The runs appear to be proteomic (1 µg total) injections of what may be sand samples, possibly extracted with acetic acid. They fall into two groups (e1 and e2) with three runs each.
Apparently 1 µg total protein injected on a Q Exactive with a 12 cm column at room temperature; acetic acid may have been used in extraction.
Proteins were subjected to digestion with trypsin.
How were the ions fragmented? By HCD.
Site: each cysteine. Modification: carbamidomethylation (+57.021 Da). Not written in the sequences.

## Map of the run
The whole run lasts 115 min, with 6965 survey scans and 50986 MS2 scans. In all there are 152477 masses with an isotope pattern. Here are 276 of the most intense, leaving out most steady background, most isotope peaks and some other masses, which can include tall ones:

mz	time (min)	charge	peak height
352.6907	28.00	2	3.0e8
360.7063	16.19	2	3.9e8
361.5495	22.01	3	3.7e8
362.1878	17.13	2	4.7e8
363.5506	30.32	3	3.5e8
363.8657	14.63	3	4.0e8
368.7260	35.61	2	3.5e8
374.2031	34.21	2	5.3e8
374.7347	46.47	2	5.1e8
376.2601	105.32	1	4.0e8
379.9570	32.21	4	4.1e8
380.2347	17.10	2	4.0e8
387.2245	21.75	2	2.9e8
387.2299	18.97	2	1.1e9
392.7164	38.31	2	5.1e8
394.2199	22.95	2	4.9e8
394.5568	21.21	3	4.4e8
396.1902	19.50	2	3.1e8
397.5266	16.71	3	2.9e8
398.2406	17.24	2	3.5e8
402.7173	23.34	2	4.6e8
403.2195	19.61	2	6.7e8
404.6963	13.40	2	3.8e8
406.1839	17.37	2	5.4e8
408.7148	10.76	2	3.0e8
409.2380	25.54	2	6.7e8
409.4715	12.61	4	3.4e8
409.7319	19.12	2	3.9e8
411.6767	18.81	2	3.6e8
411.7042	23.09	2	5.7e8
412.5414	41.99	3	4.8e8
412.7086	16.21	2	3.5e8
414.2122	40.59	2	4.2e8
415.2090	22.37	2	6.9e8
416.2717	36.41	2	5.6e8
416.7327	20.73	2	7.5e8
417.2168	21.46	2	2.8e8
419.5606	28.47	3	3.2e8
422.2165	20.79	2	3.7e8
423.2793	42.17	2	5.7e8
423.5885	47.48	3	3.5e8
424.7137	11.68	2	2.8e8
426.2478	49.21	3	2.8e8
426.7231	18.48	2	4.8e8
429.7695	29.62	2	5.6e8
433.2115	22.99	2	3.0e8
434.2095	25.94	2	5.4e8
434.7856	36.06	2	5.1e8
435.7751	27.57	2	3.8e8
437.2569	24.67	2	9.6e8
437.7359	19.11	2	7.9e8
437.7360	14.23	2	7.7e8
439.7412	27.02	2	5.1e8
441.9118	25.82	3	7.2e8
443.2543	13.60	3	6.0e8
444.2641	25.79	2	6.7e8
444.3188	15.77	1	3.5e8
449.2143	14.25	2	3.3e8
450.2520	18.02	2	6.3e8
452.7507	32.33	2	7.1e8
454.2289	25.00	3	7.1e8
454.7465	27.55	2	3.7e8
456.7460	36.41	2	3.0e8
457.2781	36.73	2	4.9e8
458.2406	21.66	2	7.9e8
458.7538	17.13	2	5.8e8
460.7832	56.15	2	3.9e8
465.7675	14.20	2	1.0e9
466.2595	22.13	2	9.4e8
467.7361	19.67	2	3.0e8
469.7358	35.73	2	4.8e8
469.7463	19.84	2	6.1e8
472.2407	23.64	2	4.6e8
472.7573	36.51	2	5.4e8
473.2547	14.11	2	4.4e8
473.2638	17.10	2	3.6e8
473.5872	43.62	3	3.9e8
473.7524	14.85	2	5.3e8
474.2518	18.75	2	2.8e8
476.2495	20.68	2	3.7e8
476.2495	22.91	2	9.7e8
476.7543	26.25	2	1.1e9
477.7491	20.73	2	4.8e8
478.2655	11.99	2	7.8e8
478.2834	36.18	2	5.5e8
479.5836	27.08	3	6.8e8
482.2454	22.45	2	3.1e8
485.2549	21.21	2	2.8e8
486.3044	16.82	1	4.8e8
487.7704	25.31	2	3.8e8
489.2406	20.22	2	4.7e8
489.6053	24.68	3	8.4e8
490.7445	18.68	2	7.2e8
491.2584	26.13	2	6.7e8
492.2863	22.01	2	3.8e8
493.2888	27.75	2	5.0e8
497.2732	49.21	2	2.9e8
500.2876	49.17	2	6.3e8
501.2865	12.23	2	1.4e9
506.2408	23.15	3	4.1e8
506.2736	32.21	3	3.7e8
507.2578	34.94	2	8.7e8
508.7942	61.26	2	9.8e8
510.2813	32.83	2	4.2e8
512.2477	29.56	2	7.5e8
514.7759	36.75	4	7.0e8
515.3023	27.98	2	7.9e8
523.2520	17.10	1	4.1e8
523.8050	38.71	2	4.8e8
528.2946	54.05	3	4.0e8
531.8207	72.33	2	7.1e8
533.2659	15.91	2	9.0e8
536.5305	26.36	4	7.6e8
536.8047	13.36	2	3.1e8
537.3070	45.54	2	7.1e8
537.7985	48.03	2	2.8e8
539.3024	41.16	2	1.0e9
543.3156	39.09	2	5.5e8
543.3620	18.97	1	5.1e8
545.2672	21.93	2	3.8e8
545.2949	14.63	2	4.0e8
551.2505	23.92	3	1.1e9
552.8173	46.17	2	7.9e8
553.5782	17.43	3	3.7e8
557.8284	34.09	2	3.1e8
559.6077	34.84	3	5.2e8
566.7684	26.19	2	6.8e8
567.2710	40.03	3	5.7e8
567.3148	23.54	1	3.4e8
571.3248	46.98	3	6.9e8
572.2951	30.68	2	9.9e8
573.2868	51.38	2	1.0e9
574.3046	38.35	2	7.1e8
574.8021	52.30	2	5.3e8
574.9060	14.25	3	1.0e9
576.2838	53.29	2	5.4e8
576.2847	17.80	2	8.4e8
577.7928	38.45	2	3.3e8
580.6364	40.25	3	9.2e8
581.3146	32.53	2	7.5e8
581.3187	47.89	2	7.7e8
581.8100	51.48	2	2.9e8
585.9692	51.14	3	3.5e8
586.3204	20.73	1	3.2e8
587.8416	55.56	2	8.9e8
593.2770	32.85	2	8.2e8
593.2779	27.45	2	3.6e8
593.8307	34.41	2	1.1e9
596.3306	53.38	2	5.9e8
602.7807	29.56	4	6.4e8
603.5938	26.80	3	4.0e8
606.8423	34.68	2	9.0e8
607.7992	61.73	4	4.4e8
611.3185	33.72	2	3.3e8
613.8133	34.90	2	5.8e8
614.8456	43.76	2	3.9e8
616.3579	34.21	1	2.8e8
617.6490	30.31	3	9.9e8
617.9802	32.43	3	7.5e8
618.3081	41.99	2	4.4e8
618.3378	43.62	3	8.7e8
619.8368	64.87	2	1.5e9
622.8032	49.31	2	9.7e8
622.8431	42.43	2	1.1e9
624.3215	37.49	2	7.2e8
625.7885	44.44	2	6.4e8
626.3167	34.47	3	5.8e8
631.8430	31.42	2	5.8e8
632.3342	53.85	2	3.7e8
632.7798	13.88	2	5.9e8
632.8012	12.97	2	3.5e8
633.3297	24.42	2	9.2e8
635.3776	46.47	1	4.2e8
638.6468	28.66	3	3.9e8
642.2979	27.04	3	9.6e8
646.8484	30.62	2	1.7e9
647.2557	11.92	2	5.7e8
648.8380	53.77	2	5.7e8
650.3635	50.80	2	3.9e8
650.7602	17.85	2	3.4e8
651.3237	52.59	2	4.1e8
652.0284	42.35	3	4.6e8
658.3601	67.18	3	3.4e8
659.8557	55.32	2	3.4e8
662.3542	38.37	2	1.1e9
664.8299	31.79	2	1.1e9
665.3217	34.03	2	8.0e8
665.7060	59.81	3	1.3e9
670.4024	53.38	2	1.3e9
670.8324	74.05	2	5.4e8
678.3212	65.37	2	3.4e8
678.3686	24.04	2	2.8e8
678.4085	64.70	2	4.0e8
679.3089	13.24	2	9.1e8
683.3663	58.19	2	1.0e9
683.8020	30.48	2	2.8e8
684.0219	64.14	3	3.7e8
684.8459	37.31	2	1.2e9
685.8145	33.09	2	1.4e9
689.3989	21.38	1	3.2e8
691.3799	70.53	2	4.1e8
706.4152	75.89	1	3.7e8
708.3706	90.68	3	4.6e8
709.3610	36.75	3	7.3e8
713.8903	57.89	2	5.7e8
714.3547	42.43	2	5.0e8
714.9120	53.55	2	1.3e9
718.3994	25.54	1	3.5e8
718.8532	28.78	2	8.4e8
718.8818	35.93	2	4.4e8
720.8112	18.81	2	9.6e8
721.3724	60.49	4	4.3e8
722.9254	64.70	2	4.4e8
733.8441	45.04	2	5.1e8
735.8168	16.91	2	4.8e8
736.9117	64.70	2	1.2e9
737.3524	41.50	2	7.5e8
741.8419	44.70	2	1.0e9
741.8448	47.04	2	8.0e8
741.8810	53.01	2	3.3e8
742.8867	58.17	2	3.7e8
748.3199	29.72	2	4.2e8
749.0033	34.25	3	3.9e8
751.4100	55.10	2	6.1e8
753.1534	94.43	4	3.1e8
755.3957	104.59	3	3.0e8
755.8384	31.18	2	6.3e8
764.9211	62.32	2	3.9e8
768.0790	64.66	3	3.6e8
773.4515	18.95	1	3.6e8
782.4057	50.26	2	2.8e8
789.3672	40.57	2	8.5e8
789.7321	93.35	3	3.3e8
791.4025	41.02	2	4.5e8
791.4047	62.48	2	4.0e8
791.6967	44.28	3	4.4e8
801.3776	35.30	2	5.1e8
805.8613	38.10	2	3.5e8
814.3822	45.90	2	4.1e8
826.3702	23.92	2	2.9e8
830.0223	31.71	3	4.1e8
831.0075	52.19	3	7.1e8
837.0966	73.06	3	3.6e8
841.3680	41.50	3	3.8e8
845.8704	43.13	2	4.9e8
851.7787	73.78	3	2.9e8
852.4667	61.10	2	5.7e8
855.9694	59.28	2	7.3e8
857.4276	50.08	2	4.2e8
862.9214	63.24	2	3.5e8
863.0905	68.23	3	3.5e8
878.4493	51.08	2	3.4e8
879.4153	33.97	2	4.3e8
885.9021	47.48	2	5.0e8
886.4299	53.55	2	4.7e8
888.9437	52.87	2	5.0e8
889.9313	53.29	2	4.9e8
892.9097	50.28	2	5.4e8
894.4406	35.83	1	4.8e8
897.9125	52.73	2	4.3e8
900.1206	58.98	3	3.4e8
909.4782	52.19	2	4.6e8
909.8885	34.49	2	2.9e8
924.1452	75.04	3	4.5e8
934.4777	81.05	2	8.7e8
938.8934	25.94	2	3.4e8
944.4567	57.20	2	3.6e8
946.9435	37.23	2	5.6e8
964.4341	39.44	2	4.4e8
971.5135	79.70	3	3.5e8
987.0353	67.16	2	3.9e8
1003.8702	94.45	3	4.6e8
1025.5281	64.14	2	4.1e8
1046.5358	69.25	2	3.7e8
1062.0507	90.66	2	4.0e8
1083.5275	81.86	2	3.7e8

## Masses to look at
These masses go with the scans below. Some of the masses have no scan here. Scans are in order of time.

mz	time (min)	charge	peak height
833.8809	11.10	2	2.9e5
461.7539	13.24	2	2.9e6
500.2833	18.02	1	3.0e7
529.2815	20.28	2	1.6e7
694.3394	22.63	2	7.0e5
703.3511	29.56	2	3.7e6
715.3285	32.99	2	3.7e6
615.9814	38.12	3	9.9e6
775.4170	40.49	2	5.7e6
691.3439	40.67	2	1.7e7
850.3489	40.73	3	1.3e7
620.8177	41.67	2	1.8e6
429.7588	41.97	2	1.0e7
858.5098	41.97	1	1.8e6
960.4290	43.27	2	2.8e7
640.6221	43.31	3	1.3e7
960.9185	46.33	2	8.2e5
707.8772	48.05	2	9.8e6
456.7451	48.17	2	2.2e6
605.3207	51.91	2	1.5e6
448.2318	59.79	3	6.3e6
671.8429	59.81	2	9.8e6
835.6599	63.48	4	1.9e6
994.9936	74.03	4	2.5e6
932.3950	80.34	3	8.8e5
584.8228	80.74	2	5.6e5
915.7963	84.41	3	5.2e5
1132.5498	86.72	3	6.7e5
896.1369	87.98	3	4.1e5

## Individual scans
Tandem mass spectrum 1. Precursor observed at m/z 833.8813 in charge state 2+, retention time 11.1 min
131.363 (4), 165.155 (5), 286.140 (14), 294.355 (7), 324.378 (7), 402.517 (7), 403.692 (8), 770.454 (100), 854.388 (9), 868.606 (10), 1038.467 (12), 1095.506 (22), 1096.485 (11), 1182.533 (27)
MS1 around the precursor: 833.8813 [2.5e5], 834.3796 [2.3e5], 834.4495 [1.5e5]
What each peak is: 854.39 y9; 1038.47 y11 +PS; 1095.51 y12 +G; 1182.53 y13 +S; 286.14 b3 +GLD
Suggested sequence: GLDAQSGPSTSSGSNSSK (0.90)

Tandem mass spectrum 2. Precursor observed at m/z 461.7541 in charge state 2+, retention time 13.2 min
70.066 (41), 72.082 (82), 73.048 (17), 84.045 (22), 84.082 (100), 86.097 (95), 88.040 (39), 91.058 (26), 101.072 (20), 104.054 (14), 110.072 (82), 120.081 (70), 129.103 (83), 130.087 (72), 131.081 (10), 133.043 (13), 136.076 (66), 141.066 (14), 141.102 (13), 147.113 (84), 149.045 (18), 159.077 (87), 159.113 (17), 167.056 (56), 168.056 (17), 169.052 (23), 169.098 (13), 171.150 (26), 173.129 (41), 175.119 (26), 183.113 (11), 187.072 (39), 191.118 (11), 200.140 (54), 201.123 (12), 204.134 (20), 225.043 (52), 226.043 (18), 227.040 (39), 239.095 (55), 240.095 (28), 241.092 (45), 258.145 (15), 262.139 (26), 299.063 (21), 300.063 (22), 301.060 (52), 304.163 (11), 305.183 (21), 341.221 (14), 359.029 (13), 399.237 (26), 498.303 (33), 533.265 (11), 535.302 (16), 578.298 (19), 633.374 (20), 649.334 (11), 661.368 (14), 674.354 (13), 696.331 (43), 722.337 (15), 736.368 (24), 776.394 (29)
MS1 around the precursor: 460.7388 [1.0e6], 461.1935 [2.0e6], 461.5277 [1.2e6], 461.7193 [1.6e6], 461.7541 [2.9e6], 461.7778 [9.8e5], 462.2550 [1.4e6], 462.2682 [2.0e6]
What each peak is: 147.11 y1 +K; 262.14 y2 +D; 399.24 b3 +RLE; 498.30 b4 +V; 661.37 b5 +Y; 776.39 b6 +D; 129.10 y1-H2O; 130.09 y1-NH3; 633.37 a5; 72.08 imm V; 84.05 imm E-H2O; 84.08 imm K-NH3; 86.10 imm L/I; 88.04 imm D; 136.08 imm Y
Suggested sequence: RLEVYDK (0.80)

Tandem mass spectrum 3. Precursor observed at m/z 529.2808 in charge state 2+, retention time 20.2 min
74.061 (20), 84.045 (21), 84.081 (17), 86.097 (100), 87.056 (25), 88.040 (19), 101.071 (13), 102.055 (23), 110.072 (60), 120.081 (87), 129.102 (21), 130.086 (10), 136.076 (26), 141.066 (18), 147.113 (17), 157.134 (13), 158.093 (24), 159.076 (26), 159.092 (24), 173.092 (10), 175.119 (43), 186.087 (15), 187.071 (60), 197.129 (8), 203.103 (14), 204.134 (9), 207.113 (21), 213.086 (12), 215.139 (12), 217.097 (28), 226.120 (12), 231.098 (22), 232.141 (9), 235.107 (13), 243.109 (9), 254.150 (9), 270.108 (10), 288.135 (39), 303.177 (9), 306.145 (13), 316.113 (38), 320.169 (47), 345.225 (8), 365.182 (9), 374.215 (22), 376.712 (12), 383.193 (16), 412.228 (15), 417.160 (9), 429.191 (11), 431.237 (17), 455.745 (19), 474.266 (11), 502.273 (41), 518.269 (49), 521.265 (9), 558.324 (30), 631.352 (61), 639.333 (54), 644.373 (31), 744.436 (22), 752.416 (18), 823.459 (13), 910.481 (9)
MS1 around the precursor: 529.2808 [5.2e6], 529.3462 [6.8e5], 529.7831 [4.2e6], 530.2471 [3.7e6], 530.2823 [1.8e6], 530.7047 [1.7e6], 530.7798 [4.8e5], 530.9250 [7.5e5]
What each peak is: 175.12 y1 +R; 303.18 y2 +Q; 374.22 y3 +A; 502.27 y4 +Q; 639.33 y5 +H; 320.17 y5++; 752.42 y6 +L; 376.71 y6++; 823.46 y7 +A; 412.23 y7++; 910.48 y8 +S; 455.75 y8++; 235.11 b2 +FS; 306.15 b3 +A; 158.09 y1-NH3; 217.10 b2-H2O; 288.14 b3-H2O; 207.11 a2; 141.07 int SA-H2O; 159.08 int SA; 84.05 imm Q-NH3; 86.10 imm L/I; 101.07 imm Q; 110.07 imm H; 120.08 imm F
Suggested sequence: FSALHQAQR (0.99)

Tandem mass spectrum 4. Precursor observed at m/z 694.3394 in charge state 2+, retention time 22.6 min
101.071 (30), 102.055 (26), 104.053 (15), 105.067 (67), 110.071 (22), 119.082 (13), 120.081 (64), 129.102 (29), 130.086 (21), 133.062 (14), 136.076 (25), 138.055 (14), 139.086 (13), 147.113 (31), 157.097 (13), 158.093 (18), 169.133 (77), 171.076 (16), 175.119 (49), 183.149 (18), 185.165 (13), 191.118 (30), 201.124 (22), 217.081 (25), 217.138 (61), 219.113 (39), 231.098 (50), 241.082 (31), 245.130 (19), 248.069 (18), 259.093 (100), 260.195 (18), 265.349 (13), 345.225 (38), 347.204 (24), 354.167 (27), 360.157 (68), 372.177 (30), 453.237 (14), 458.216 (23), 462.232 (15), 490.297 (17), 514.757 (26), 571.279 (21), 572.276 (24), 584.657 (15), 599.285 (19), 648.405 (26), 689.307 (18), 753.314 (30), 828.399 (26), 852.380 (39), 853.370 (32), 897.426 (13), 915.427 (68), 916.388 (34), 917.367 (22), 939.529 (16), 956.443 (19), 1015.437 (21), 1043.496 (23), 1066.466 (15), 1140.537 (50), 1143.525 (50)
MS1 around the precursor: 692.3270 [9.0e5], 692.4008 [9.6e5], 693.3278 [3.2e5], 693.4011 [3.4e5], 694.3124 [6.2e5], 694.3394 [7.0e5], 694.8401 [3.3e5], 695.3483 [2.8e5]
What each peak is: 175.12 y1 +R; 347.20 y3 +AT; 462.23 y4 +D; 599.29 y5 +H; 828.40 y7 +TQ; 915.43 y8 +S; 458.22 y8++; 514.76 y9++ +L; 1143.53 y10 +D; 572.28 y10++; 245.13 b2 +LM; 360.16 b3 +D; 158.09 y1-NH3; 897.43 y8-H2O; 217.14 a2; 101.07 imm Q; 104.05 imm M; 110.07 imm H
Suggested sequence: LMDLSTQHDATR (0.99)

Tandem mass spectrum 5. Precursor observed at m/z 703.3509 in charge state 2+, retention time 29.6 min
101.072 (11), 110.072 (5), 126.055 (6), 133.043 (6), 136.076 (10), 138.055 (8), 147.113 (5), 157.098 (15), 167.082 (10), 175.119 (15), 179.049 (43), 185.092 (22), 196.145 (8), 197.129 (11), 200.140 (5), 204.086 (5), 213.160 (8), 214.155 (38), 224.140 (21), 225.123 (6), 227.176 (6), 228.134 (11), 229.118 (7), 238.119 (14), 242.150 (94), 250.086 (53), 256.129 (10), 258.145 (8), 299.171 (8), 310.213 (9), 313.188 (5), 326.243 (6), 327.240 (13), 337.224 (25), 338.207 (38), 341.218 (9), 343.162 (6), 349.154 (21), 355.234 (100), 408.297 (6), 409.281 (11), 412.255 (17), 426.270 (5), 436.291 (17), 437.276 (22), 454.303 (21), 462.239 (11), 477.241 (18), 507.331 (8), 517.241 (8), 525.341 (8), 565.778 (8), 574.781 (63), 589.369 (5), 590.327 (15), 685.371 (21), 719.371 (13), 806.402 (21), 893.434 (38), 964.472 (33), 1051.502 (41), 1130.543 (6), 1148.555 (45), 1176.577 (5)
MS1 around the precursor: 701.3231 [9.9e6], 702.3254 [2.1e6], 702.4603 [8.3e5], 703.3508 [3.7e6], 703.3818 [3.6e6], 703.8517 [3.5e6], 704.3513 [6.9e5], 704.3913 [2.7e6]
What each peak is: 175.12 y1 +R; 477.24 y4 +SQS; 590.33 y5 +L; 719.37 y6 +E; 806.40 y7 +S; 893.43 y8 +S; 964.47 y9 +A; 1051.50 y10 +S; 1148.56 y11 +P; 574.78 y11++; 258.15 b3 +SGL; 1130.54 y11-H2O; 565.78 y11-H2O++; 238.12 int PSA-H2O; 256.13 int PSA; 343.16 int PSAS; 101.07 imm Q
Suggested sequence: SGLPSASSELSQSR (0.99)

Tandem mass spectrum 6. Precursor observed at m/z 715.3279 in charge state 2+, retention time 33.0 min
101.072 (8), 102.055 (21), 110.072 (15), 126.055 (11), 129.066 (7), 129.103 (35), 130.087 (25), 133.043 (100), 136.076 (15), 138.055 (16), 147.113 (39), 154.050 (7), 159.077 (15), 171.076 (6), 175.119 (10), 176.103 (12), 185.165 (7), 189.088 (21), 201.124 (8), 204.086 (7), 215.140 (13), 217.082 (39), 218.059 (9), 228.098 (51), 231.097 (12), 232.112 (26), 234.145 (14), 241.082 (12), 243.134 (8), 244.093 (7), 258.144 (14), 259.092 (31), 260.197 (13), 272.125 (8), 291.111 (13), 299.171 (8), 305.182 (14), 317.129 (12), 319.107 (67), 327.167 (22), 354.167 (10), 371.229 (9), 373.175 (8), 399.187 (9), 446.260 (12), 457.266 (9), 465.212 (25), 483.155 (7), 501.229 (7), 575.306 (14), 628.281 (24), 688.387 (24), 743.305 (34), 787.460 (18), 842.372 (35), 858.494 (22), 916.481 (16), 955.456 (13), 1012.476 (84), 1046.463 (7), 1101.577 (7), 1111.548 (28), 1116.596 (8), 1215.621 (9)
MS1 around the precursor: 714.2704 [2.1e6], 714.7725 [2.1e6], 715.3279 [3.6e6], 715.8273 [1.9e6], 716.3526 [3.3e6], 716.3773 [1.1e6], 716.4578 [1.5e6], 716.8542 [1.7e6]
What each peak is: 147.11 y1 +K; 234.15 y2 +S; 305.18 y3 +A; 465.21 y4 +C; 628.28 y5 +Y; 743.31 y6 +D; 842.37 y7 +V; 955.46 y8 +L; 1012.48 y9 +G; 1111.55 y10 +V; 159.08 b2 +TG; 319.11 b3 +C; 129.10 y1-H2O; 130.09 y1-NH3; 291.11 a3; 317.13 int GCV; 133.04 imm C(cam); 136.08 imm Y
Suggested sequence: TGCVGLVDYCASK (0.99)

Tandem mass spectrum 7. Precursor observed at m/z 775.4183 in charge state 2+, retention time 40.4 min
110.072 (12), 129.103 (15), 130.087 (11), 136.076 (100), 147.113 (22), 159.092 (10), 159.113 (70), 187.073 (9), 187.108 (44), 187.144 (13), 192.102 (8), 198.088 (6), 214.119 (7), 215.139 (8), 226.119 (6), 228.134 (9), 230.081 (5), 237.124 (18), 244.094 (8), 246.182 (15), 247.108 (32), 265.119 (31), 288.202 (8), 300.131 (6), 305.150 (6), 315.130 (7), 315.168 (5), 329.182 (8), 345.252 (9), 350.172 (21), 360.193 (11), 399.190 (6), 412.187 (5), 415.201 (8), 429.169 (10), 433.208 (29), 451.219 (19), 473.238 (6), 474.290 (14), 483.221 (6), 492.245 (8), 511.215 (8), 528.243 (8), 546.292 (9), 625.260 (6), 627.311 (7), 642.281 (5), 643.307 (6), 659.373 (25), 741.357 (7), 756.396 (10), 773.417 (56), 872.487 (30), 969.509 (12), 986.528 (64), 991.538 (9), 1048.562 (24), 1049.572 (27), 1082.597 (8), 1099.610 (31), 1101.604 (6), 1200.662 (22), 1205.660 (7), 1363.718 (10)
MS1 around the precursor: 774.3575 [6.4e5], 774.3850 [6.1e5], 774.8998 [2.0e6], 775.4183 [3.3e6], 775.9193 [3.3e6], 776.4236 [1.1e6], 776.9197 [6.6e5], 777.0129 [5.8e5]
What each peak is: 147.11 y1 +K; 246.18 y2 +V; 345.25 y3 +V; 474.29 y4 +E; 659.37 y6 +GQ; 773.42 y7 +N; 872.49 y8 +V; 986.53 y9 +N; 1099.61 y10 +L; 1200.66 y11 +T; 1363.72 y12 +Y; 187.11 b2 +SV; 350.17 b3 +Y; 451.22 b4 +T; 129.10 y1-H2O; 130.09 y1-NH3; 756.40 y7-NH3; 969.51 y9-NH3; 433.21 b4-H2O; 546.29 b5-H2O; 159.11 a2; 187.14 int TL-CO; 214.12 int NV; 215.14 int TL; 228.13 int LN; 237.12 int YT-CO; 247.11 int YT-H2O; 265.12 int YT; 300.13 int NGQ; 315.13 int GQE; 329.18 int TLN; 492.25 int YTLN; 136.08 imm Y
Suggested sequence: SVYTLNVNGQEVVK (0.99)

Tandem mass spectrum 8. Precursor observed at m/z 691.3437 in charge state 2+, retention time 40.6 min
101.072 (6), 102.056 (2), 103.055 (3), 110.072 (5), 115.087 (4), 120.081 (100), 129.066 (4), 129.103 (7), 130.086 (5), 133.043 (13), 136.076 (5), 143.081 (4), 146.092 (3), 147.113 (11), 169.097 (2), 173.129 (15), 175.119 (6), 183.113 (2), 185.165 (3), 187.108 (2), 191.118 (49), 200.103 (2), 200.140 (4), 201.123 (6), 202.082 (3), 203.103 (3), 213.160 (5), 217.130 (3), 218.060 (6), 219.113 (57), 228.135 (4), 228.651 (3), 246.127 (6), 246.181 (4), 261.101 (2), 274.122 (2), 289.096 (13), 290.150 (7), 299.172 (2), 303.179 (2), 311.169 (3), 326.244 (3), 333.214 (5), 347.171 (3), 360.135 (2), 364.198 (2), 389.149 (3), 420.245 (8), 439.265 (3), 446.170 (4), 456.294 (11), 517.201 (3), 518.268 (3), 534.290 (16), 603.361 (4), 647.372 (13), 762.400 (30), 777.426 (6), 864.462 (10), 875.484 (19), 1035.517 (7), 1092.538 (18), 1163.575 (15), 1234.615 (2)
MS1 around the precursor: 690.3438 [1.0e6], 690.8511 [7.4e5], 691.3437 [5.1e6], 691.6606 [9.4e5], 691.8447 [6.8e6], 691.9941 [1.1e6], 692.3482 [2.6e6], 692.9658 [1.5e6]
What each peak is: 147.11 y1 +K; 246.18 y2 +V; 333.21 y3 +S; 420.25 y4 +S; 534.29 y5 +N; 647.37 y6 +I; 762.40 y7 +D; 875.48 y8 +L; 1035.52 y9 +C; 1092.54 y10 +G; 1163.58 y11 +A; 1234.62 y12 +A; 219.11 b2 +FA; 290.15 b3 +A; 347.17 b4 +G; 129.10 y1-H2O; 130.09 y1-NH3; 191.12 a2; 101.07 int AG-CO; 115.09 int AA-CO; 129.07 int AG; 143.08 int AA; 169.10 int SV-H2O; 187.11 int SV; 200.10 int AAG; 200.14 int IN-CO; 202.08 int NS; 218.06 int GC; 228.14 int IN; 246.13 int CL-CO; 274.12 int CL; 289.10 int AGC; 360.14 int AAGC; 389.15 int CLD; 446.17 int GCLD; 120.08 imm F; 133.04 imm C(cam)
Suggested sequence: FAAGCLDINSSVK (0.99)

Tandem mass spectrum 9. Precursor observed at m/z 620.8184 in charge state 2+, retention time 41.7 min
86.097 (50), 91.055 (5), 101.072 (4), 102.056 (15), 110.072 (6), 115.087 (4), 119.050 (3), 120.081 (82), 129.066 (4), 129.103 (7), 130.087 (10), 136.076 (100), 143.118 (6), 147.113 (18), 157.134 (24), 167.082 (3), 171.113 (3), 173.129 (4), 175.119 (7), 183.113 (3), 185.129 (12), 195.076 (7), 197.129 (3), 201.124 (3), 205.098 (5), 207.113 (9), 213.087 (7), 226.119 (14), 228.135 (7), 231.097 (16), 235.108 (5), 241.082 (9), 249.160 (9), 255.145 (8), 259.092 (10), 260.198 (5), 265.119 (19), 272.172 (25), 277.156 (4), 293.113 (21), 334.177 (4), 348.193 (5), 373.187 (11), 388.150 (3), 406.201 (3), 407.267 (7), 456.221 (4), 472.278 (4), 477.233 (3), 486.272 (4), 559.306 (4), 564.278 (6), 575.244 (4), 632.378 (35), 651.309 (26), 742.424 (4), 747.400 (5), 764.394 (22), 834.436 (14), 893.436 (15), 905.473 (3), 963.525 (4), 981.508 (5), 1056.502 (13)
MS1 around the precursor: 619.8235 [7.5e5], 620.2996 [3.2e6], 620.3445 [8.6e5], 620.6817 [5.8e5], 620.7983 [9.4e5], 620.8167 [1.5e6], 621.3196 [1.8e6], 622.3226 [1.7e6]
What each peak is: 175.12 y1 +R; 272.17 y2 +P; 564.28 y4 +YE; 651.31 y5 +S; 764.39 y6 +I; 893.44 y7 +E; 1056.50 y8 +Y; 185.13 b2 +AL; 348.19 b3 +Y; 477.23 b4 +E; 255.15 y2-NH3; 157.13 a2; 173.13 int IS-CO; 183.11 int IS-H2O; 201.12 int IS; 249.16 int LY-CO; 265.12 int YE-CO; 277.16 int LY; 293.11 int YE; 406.20 int LYE; 86.10 imm L/I; 102.06 imm E; 136.08 imm Y
Suggested sequence: ALYEISYEPR (0.99)
Looks chimeric with: EEFSDPQFIK/2 at m/z 620.30, with 147.11 y1; 259.09 b2; 260.20 y2; 407.27 y3; 632.38 y5; 747.40 y6; 834.44 y7; 981.51 y8

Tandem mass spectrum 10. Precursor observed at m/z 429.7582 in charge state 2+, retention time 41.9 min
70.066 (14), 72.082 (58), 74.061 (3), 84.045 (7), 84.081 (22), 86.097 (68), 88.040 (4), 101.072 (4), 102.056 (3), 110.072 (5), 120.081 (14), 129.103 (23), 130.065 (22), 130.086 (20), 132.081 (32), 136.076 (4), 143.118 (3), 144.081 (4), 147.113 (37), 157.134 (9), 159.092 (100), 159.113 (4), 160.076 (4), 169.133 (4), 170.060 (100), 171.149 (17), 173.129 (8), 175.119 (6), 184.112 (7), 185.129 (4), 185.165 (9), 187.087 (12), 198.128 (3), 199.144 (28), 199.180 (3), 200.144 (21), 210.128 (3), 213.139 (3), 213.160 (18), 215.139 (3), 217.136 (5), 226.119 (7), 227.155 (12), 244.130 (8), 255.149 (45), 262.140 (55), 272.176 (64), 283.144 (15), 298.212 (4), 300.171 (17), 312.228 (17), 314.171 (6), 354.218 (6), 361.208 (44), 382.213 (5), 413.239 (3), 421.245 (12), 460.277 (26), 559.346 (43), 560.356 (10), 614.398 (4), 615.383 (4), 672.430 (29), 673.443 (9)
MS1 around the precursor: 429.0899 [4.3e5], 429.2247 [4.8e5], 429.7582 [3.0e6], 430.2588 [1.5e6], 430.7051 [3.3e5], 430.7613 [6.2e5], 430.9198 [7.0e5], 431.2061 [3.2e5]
What each peak is: 147.11 y1 +K; 262.14 y2 +D; 361.21 y3 +V; 460.28 y4 +V; 559.35 y5 +V; 672.43 y6 +L; 300.17 b2 +WL; 129.10 y1-H2O; 130.09 y1-NH3; 244.13 y2-H2O; 272.18 a2; 421.25 precursor-NH3++; 171.15 int VV-CO; 185.17 int LV-CO; 199.14 int VV; 213.16 int LV; 298.21 int VVV; 312.23 int LVV; 314.17 int VVD; 413.24 int VVVD; 72.08 imm V; 84.08 imm K-NH3; 86.10 imm L/I; 88.04 imm D; 159.09 imm W
Suggested sequence: WLVVVDK (0.99)

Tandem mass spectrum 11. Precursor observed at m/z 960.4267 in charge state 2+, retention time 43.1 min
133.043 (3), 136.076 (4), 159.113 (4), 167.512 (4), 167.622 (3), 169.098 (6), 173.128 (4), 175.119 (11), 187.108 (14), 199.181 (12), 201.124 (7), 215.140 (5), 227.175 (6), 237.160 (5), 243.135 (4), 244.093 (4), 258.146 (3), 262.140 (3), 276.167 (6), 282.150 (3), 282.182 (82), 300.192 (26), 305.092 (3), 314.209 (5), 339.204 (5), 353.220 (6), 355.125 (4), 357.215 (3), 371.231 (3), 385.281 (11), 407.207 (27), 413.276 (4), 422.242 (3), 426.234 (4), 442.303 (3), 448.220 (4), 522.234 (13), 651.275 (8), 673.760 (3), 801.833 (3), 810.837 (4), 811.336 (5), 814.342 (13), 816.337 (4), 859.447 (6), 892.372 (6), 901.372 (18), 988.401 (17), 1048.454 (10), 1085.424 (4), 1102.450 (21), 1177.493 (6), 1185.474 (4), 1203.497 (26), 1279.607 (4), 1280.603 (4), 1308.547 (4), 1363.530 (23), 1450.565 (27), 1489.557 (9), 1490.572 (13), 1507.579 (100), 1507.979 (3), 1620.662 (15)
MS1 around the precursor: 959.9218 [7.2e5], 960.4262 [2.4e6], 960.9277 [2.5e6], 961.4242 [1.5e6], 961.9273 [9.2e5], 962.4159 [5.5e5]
What each peak is: 175.12 y1 +R; 276.17 y2 +T; 407.21 y3 +M; 522.23 y4 +D; 651.28 y5 +E; 814.34 y6 +Y; 901.37 y7 +S; 988.40 y8 +S; 1102.45 y9 +N; 1203.50 y10 +T; 1363.53 y11 +C; 1450.57 y12 +S; 1507.58 y13 +G; 1620.66 y14 +I; 810.84 y14++; 187.11 b2 +VS; 300.19 b3 +L; 413.28 b4 +I; 1085.42 y9-NH3; 1185.47 y10-H2O; 673.76 y11-NH3++; 1489.56 y13-H2O; 801.83 y14-H2O++; 169.10 b2-H2O; 282.18 b3-H2O; 159.11 a2; 385.28 a4; 173.13 int SL-CO; 199.18 int LI-CO; 201.12 int SL; 227.18 int LI; 258.15 int IGS; 305.09 int GSC; 314.21 int SLI; 371.23 int SLIG; 133.04 imm C(cam); 136.08 imm Y; 811.34 y14++ iso1; 1490.57 y13-H2O iso1
Suggested sequence: VSLIGSCTNSSYEDMTR (0.99)
Looks chimeric with: LEQDQMEGVDEAEWDK/2 at m/z 961.41, with 243.14 b2; 262.14 y2; 448.22 y3; 892.37 y7; 1048.45 y9; 1308.55 y11

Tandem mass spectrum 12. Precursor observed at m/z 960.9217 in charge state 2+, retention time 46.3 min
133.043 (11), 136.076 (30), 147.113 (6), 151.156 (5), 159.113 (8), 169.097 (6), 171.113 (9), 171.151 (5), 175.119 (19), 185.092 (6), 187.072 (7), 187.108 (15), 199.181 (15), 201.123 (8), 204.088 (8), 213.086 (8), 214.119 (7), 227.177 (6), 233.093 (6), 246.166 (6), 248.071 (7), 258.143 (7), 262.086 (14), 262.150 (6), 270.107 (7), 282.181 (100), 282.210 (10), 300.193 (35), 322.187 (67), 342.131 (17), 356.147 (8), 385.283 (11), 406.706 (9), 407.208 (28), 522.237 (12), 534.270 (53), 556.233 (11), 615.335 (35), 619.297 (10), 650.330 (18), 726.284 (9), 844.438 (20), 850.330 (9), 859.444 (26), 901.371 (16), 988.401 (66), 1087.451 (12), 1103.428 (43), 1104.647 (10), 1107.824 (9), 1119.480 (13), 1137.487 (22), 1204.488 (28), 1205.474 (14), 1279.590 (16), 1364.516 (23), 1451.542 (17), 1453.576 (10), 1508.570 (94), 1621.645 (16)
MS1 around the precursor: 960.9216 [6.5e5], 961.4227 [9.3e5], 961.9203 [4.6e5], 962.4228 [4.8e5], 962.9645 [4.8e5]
Relative to scan 11, the neutral mass is about 0.99 Da heavier. Shared peaks include scan 11's b2, b3, y1, y3, y4, y7 and y8. Moved by the same mass: scan 11's y9 to 1103.43, y10 to 1204.49, y11 to 1364.52, y12 to 1451.54, y13 to 1508.57.
What each peak is: 175.12 y1 +R; 407.21 y3 +MT; 522.24 y4 +D; 901.37 y7 +SYE; 988.40 y8 +S; 1103.43 y9 +N(deam); 1204.49 y10 +T; 1364.52 y11 +C; 1451.54 y12 +S; 726.28 y12++; 1508.57 y13 +G; 1621.65 y14 +I; 187.11 b2 +VS; 300.19 b3 +L; 169.10 b2-H2O; 282.18 b3-H2O; 159.11 a2; 171.11 int IG; 199.18 int LI-CO; 201.12 int SL; 227.18 int LI; 248.07 int SC; 258.14 int IGS; 262.09 int CT; 133.04 imm C(cam); 136.08 imm Y
Suggested sequence: VSLIGSCTN(deam)SSYEDMTR (0.99)

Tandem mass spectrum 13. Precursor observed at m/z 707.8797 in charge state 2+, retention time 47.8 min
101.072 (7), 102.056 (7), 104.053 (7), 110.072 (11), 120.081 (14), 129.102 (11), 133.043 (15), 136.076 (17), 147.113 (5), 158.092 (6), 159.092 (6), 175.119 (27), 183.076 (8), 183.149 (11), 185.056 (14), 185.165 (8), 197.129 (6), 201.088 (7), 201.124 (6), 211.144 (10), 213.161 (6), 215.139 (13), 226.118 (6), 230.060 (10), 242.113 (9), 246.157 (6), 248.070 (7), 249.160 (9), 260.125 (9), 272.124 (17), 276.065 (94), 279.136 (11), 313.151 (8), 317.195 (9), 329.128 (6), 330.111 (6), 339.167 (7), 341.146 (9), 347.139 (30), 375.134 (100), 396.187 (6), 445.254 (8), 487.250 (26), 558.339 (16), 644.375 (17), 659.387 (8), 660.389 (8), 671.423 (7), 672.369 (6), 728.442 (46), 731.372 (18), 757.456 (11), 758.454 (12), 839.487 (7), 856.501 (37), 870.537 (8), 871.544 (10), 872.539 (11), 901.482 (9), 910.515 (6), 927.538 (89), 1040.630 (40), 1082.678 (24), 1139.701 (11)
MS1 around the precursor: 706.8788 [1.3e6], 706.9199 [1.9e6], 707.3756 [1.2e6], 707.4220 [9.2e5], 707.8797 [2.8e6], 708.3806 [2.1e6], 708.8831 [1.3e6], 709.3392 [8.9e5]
What each peak is: 175.12 y1 +R; 246.16 y2 +A; 317.20 y3 +A; 445.25 y4 +Q; 558.34 y5 +I; 671.42 y6 +I; 728.44 y7 +G; 856.50 y8 +Q; 927.54 y9 +A; 1040.63 y10 +I; 1139.70 y11 +V; 276.07 b2 +CD; 375.13 b3 +V; 158.09 y1-NH3; 839.49 y8-NH3; 910.52 y9-NH3; 133.04 a1; 248.07 a2; 347.14 a3; 185.17 int VI-CO; 213.16 int VI; 101.07 imm Q
Suggested sequence: CDVIAQGIIQAAR (0.99)
Looks chimeric with: TGTAPILVATAVAAR/2 at m/z 706.42, with 260.13 b3; 659.39 y7; 758.45 y8; 871.54 y9

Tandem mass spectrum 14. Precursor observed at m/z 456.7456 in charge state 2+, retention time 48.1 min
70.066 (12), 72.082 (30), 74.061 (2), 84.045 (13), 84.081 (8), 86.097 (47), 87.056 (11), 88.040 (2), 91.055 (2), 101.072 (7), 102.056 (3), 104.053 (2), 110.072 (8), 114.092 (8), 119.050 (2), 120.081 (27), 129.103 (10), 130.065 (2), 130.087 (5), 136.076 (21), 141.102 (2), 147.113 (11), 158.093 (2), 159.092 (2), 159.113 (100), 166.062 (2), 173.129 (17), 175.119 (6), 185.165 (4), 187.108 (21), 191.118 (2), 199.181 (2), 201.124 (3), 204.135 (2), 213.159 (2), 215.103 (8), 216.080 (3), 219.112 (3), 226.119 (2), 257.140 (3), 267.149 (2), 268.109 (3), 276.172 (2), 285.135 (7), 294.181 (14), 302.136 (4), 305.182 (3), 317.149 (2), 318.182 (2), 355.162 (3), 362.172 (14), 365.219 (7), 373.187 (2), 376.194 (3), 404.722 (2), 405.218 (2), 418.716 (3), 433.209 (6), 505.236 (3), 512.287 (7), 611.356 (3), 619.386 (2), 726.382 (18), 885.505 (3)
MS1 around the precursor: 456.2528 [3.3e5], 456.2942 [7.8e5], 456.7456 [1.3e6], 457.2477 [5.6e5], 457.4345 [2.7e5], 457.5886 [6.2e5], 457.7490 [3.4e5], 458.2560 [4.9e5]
What each peak is: 147.11 y1 +K; 294.18 y2 +F; 365.22 y3 +A; 512.29 y4 +F; 611.36 y5 +V; 726.38 y6 +D; 187.11 b2 +SV; 302.14 b3 +D; 129.10 y1-H2O; 130.09 y1-NH3; 276.17 y2-H2O; 159.11 a2; 191.12 int FA-CO; 215.10 int VD; 219.11 int FA; 318.18 int VFA; 362.17 int DVF; 433.21 int DVFA; 72.08 imm V; 84.08 imm K-NH3; 88.04 imm D; 120.08 imm F
Suggested sequence: SVDVFAFK (0.99)

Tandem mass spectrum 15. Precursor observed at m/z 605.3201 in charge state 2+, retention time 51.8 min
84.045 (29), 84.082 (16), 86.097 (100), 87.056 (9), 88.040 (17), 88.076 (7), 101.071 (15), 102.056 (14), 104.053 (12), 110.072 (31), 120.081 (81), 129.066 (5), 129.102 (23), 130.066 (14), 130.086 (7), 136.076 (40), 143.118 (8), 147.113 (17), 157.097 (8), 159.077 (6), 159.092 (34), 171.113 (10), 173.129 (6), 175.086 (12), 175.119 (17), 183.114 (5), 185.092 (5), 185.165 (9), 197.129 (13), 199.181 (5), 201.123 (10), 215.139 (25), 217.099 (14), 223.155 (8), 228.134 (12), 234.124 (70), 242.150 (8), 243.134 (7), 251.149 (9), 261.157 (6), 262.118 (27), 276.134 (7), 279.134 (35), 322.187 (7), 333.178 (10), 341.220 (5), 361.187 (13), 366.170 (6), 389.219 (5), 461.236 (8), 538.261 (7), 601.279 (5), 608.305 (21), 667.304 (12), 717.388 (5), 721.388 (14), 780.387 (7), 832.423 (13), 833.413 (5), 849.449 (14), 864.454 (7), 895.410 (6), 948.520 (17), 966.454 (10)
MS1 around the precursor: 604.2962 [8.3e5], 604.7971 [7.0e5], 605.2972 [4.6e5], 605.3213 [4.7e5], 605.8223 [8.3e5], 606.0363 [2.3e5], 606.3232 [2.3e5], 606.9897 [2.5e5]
What each peak is: 147.11 y1 +K; 333.18 y3 +AD; 461.24 y4 +Q; 608.31 y5 +F; 721.39 y6 +I; 849.45 y7 +Q; 948.52 y8 +V; 262.12 b2 +NF; 361.19 b3 +V; 129.10 y1-H2O; 130.09 y1-NH3; 832.42 y7-NH3; 87.06 a1; 234.12 a2; 228.13 int VQ; 242.15 int QI; 276.13 int FQ; 341.22 int VQI; 389.22 int QIF; 84.05 imm Q-NH3; 84.08 imm K-NH3; 86.10 imm L/I; 88.04 imm D; 101.07 imm Q; 120.08 imm F
Suggested sequence: NFVQIFQADK (0.99)

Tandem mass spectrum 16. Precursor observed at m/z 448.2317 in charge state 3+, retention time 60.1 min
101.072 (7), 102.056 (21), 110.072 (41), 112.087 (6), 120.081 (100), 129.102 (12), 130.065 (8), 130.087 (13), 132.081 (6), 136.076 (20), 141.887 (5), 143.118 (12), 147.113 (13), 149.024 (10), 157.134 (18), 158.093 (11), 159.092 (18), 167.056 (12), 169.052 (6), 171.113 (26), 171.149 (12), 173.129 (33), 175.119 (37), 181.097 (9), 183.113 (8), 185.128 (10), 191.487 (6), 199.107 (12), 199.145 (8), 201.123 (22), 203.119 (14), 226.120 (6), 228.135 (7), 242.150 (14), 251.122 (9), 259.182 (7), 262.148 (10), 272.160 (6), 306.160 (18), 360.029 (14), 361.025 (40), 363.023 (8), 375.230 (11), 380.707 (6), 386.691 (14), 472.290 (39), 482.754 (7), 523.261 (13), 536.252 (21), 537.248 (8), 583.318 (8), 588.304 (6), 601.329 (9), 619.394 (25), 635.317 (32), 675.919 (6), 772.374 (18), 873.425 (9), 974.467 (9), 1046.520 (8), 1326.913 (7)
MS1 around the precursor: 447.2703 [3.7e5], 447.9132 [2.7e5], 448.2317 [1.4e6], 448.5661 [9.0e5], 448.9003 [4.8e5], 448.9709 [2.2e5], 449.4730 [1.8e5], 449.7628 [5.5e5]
What each peak is: 175.12 y1 +R; 306.16 y2 +M; 536.25 y4 +TE; 635.32 y5 +V; 772.37 y6 +H; 386.69 y6++; 873.43 y7 +T; 974.47 y8 +T; 523.26 y9++ +A; 199.11 b2 +PT; 158.09 y1-NH3; 181.10 b2-H2O; 171.11 a2; 272.16 int TVA; 102.06 imm E; 110.07 imm H; 112.09 imm R-NH3
Suggested sequence: PTVATTHVTEMR (0.99)

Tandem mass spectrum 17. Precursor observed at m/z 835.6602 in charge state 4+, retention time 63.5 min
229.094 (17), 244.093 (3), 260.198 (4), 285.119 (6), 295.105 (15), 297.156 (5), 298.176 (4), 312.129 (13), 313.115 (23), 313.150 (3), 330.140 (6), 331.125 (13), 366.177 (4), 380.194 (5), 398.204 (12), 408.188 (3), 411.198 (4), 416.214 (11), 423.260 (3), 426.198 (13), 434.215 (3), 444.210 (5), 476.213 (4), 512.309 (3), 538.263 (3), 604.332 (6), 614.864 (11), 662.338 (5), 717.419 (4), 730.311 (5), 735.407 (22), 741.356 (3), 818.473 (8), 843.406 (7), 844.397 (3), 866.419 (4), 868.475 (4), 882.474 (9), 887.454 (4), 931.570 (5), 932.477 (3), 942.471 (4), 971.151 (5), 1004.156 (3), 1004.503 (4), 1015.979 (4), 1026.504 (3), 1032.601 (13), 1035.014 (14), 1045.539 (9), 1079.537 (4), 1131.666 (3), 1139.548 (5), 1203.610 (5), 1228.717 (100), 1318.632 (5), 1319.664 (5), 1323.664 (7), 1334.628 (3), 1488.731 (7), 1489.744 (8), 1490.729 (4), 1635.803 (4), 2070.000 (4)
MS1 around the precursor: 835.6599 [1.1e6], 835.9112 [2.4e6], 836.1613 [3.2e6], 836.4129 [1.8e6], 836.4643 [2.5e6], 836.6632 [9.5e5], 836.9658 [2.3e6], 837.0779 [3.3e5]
What each peak is: 260.20 y2 +IK; 423.26 y3 +Y; 735.41 y6 +PSQ; 882.47 y7 +F; 1045.54 y8 +Y; 1203.61 y10 +SA; 1318.63 y11 +D; 1488.73 y13 +GL; 1635.80 y14 +F; 1035.01 y19++; 971.15 y27+++; 1004.16 y28+++ +V; 229.09 b2 +NN; 330.14 b3 +T; 1026.50 y19-NH3++; 312.13 b3-H2O; 313.12 b3-NH3; 411.20 b4-H2O; 844.40 b17-NH3++; 1139.55 b23-NH3++; 297.16 int PGAA; 313.15 int PSQ; 380.19 int EHI; 434.22 int PGAAH; 476.21 int PSQY; 1489.74 y13 iso1
Suggested sequence: NNTVAAYTGEHIPGAAHFGLDSAYFPSQYIK (0.90)
Looks chimeric with: EGGSIPVTLTIQDLTK/2 at m/z 836.47, with 244.09 b3; 331.13 b4; 444.21 b5; 604.33 y5; 717.42 y6; 1032.60 y9; 1131.67 y10; 1228.72 y11

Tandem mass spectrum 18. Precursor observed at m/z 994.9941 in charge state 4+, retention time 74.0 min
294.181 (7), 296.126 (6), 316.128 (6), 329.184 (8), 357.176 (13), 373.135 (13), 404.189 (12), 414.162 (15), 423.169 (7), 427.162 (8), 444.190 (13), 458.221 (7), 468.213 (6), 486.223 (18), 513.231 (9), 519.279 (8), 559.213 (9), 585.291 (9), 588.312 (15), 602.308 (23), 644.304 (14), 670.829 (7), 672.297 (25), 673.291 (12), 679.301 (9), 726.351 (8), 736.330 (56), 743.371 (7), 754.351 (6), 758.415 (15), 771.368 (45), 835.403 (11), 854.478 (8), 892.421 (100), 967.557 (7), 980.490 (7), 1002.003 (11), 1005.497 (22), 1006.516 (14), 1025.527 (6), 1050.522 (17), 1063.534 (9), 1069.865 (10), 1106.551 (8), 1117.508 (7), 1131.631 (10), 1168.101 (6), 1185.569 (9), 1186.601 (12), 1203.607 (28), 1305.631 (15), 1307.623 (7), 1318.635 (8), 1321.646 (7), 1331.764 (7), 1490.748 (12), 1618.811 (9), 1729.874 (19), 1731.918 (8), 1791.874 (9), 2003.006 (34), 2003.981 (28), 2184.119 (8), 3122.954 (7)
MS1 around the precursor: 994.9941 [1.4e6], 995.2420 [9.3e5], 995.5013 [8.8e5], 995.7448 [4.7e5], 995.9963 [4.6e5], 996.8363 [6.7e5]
What each peak is: 519.28 y5; 679.30 y6 +C; 736.33 y7 +G; 835.40 y8 +V; 892.42 y9 +G; 1005.50 y10 +L; 1106.55 y11 +T; 1203.61 y12 +P; 602.31 y12++; 1318.64 y13 +D; 357.18 b3 +LDQ; 486.22 b4 +E; 672.30 b5 +W; 771.37 b6 +V; 468.21 b4-H2O; 754.35 b6-NH3; 1185.57 b20-NH3++; 329.18 a3; 644.30 a5; 743.37 a6; 316.13 int EW; 373.14 int DQE; 414.16 int PNSD; 444.19 int QEW; 513.23 int PNSDV; 559.21 int DQEW
Suggested sequence: LDQEWVPNSDVCSLYLRPTLIGTDPTLGVGCATEAK with an M+1 precursor (0.80); or LDQEWVPN(deam)SDVCSLYLRPTLIGTDPTLGVGCATEAK (0.10)
The 1 Da shift has two readings: isotope or deamidation.

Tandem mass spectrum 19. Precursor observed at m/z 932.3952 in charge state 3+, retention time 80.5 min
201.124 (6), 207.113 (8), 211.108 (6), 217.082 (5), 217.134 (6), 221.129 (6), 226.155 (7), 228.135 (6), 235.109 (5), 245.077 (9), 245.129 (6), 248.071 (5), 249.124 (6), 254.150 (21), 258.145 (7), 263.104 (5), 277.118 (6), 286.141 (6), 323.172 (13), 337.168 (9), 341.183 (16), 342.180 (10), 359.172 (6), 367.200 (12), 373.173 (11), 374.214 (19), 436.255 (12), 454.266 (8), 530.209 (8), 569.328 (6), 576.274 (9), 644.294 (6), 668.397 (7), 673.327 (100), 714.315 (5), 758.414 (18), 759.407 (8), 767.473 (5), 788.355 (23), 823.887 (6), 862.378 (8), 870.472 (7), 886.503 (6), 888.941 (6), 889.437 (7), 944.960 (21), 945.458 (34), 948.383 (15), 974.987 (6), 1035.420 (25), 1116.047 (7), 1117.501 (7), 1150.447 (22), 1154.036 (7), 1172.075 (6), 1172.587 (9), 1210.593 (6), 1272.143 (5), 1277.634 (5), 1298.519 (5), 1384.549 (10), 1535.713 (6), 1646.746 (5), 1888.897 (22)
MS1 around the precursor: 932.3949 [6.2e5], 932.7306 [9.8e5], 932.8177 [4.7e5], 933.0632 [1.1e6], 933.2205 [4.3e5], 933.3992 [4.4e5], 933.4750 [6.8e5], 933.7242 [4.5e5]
What each peak is: 374.21 y3 +QAR; 576.27 y5 +SD; 673.33 y6 +P; 337.17 y6++; 788.36 y7 +D; 948.38 y8 +C; 1035.42 y9 +S; 1150.45 y10 +D; 1384.55 y12 +SF; 258.15 b3 +SGL; 373.17 b4 +D; 862.38 b8; 714.32 b7-NH3; 1117.50 b11-H2O; 286.14 int GLD; 359.17 int PFN
Suggested sequence: SGLDPFNMTATFESFDSCDPSDQAR (0.90)

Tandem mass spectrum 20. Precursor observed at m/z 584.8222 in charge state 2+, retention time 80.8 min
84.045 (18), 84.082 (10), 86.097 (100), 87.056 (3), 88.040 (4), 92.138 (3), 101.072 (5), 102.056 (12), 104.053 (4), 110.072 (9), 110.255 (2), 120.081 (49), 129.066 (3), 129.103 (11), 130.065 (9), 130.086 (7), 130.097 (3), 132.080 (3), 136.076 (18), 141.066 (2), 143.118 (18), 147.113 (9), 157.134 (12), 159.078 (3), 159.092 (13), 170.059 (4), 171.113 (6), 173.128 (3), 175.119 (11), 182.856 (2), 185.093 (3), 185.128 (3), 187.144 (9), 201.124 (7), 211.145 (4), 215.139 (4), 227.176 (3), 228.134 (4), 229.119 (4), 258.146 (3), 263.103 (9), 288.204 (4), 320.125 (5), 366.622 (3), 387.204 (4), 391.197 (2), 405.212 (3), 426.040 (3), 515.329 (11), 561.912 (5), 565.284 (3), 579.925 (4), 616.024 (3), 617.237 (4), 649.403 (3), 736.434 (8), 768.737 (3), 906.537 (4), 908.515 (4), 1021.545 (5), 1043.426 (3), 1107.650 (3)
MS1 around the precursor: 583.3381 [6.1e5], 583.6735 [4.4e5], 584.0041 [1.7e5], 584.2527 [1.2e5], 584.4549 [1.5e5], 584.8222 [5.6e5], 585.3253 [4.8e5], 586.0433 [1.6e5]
What each peak is: 175.12 y1 +R; 288.20 y2 +I; 649.40 y5 +FIT; 736.43 y6 +S; 906.54 y8 +GL; 263.10 b2 +FD; 320.13 b3 +G; 258.15 int GLS; 405.21 int GLSF; 86.10 imm L/I; 88.04 imm D; 120.08 imm F
Suggested sequence: FDGLSFITIR (0.75)

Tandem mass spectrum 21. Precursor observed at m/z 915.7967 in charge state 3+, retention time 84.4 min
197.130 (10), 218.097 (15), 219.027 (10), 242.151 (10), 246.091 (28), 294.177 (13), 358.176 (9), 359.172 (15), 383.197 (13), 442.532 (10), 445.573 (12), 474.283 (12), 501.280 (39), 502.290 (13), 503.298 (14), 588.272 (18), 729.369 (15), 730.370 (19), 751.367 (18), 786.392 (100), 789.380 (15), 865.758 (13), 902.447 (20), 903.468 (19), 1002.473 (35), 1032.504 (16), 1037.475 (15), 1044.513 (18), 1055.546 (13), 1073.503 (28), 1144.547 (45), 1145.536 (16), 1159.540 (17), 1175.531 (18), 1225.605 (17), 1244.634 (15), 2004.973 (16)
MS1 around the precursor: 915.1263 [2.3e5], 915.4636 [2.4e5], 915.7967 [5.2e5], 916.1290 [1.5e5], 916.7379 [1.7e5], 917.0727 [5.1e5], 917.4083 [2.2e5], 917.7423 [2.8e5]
What each peak is: 501.28 y4; 729.37 y6 +PM; 786.39 y7 +G; 1002.47 y9 +TD; 1073.50 y10 +A; 1144.55 y11 +A; 246.09 b2 +NM; 359.17 b3 +I; 588.27 b6 +TGA; 1175.53 b12; 1225.61 y12-H2O; 218.10 a2; 242.15 int GAI; 730.37 y6 iso1
Suggested sequence: NMITGAAQMEGAILVVAATDGPMPQTR with an M+2 precursor (0.90)

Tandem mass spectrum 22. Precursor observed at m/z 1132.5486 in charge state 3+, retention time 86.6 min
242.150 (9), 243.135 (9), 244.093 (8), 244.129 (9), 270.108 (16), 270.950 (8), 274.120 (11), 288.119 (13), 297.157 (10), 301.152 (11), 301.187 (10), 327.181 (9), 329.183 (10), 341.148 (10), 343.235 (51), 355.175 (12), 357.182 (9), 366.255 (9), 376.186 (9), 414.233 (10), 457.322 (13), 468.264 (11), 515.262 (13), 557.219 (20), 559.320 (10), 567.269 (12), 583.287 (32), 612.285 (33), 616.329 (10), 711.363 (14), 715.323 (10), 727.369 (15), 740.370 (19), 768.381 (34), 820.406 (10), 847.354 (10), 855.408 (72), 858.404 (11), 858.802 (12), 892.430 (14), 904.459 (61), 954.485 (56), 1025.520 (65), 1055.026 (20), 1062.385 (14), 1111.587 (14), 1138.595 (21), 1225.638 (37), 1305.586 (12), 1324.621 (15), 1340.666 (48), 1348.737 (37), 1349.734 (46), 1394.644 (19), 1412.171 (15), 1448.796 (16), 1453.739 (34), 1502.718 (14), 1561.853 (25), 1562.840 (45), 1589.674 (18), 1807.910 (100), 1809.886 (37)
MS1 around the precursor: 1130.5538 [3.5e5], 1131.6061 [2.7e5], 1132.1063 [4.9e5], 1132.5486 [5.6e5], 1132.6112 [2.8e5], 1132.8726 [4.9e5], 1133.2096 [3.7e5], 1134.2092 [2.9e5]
What each peak is: 612.29 y5; 711.36 y6 +V; 768.38 y7 +G; 855.41 y8 +S; 954.49 y9 +V; 1025.52 y10 +A; 1138.60 y11 +I; 1225.64 y12 +S; 1340.67 y13 +D; 1453.74 y14 +L; 727.37 y14++; 820.41 y15++ +W; 1807.91 y17 +PA; 904.46 y17++; 288.12 b3 +ASE; 1062.39 b10; 270.11 b3-H2O; 341.15 b4-H2O; 557.22 b6-NH3; 243.14 int EI; 244.09 int NE; 244.13 int VSG; 301.15 int SNV; 355.18 int PAW; 414.23 int LSNV; 468.26 int PAWL; 583.29 int PAWLD
Suggested sequence: ASEANTDDEEILSNVPAWLDSIAVSGVGHNER (0.90)

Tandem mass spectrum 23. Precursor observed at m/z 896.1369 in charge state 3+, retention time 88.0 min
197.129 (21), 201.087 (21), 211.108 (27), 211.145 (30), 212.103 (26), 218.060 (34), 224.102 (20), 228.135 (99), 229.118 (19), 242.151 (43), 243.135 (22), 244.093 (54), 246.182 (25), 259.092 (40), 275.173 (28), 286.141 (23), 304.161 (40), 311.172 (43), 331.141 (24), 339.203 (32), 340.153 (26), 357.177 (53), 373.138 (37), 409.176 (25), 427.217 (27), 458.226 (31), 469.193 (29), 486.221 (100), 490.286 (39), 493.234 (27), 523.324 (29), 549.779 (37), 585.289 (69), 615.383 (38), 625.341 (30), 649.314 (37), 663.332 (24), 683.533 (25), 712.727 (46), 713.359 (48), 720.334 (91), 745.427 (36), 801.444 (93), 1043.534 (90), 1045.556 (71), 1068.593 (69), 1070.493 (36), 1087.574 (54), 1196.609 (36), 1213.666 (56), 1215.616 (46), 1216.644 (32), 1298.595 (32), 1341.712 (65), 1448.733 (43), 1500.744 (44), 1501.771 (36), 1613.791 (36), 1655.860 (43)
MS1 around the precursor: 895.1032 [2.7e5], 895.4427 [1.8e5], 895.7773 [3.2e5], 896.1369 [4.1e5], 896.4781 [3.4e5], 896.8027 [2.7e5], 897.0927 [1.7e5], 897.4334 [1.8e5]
What each peak is: 490.29 y4; 1043.53 y9; 1213.67 y11 +AV; 1341.71 y12 +Q; 1655.86 y15 +NSL; 228.14 b2 +LN; 357.18 b3 +E; 486.22 b4 +E; 1196.61 y11-NH3; 211.11 b2-NH3; 340.15 b3-NH3; 469.19 b4-NH3; 458.23 a4; 373.14 int NEE
Suggested sequence: LNEEIVSFVNSLQAVTDSHIETLK (0.90)

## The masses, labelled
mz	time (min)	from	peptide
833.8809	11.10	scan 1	GLDAQSGPSTSSGSNSSK
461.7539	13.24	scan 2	RLEVYDK (uncertain)
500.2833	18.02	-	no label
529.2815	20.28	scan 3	FSALHQAQR
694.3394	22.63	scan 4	LMDLSTQHDATR
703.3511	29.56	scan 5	SGLPSASSELSQSR
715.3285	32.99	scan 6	TGCVGLVDYCASK
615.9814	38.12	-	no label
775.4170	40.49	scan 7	SVYTLNVNGQEVVK
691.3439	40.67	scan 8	FAAGCLDINSSVK
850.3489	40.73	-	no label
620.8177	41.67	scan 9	ALYEISYEPR
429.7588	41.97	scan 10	WLVVVDK
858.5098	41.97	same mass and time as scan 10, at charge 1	WLVVVDK
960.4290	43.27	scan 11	VSLIGSCTNSSYEDMTR
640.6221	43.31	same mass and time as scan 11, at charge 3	VSLIGSCTNSSYEDMTR
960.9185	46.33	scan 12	VSLIGSCTN(deam)SSYEDMTR
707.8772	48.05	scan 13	CDVIAQGIIQAAR
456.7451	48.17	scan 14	SVDVFAFK
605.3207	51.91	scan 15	NFVQIFQADK
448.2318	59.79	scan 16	PTVATTHVTEMR
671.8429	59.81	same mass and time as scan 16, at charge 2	PTVATTHVTEMR
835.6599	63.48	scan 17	NNTVAAYTGEHIPGAAHFGLDSAYFPSQYIK
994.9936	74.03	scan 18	LDQEWVPNSDVCSLYLRPTLIGTDPTLGVGCATEAK with an M+1 precursor (uncertain)
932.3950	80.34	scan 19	SGLDPFNMTATFESFDSCDPSDQAR
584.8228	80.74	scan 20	FDGLSFITIR (uncertain)
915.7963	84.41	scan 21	NMITGAAQMEGAILVVAATDGPMPQTR with an M+2 precursor
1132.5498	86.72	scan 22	ASEANTDDEEILSNVPAWLDSIAVSGVGHNER
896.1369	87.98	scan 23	LNEEIVSFVNSLQAVTDSHIETLK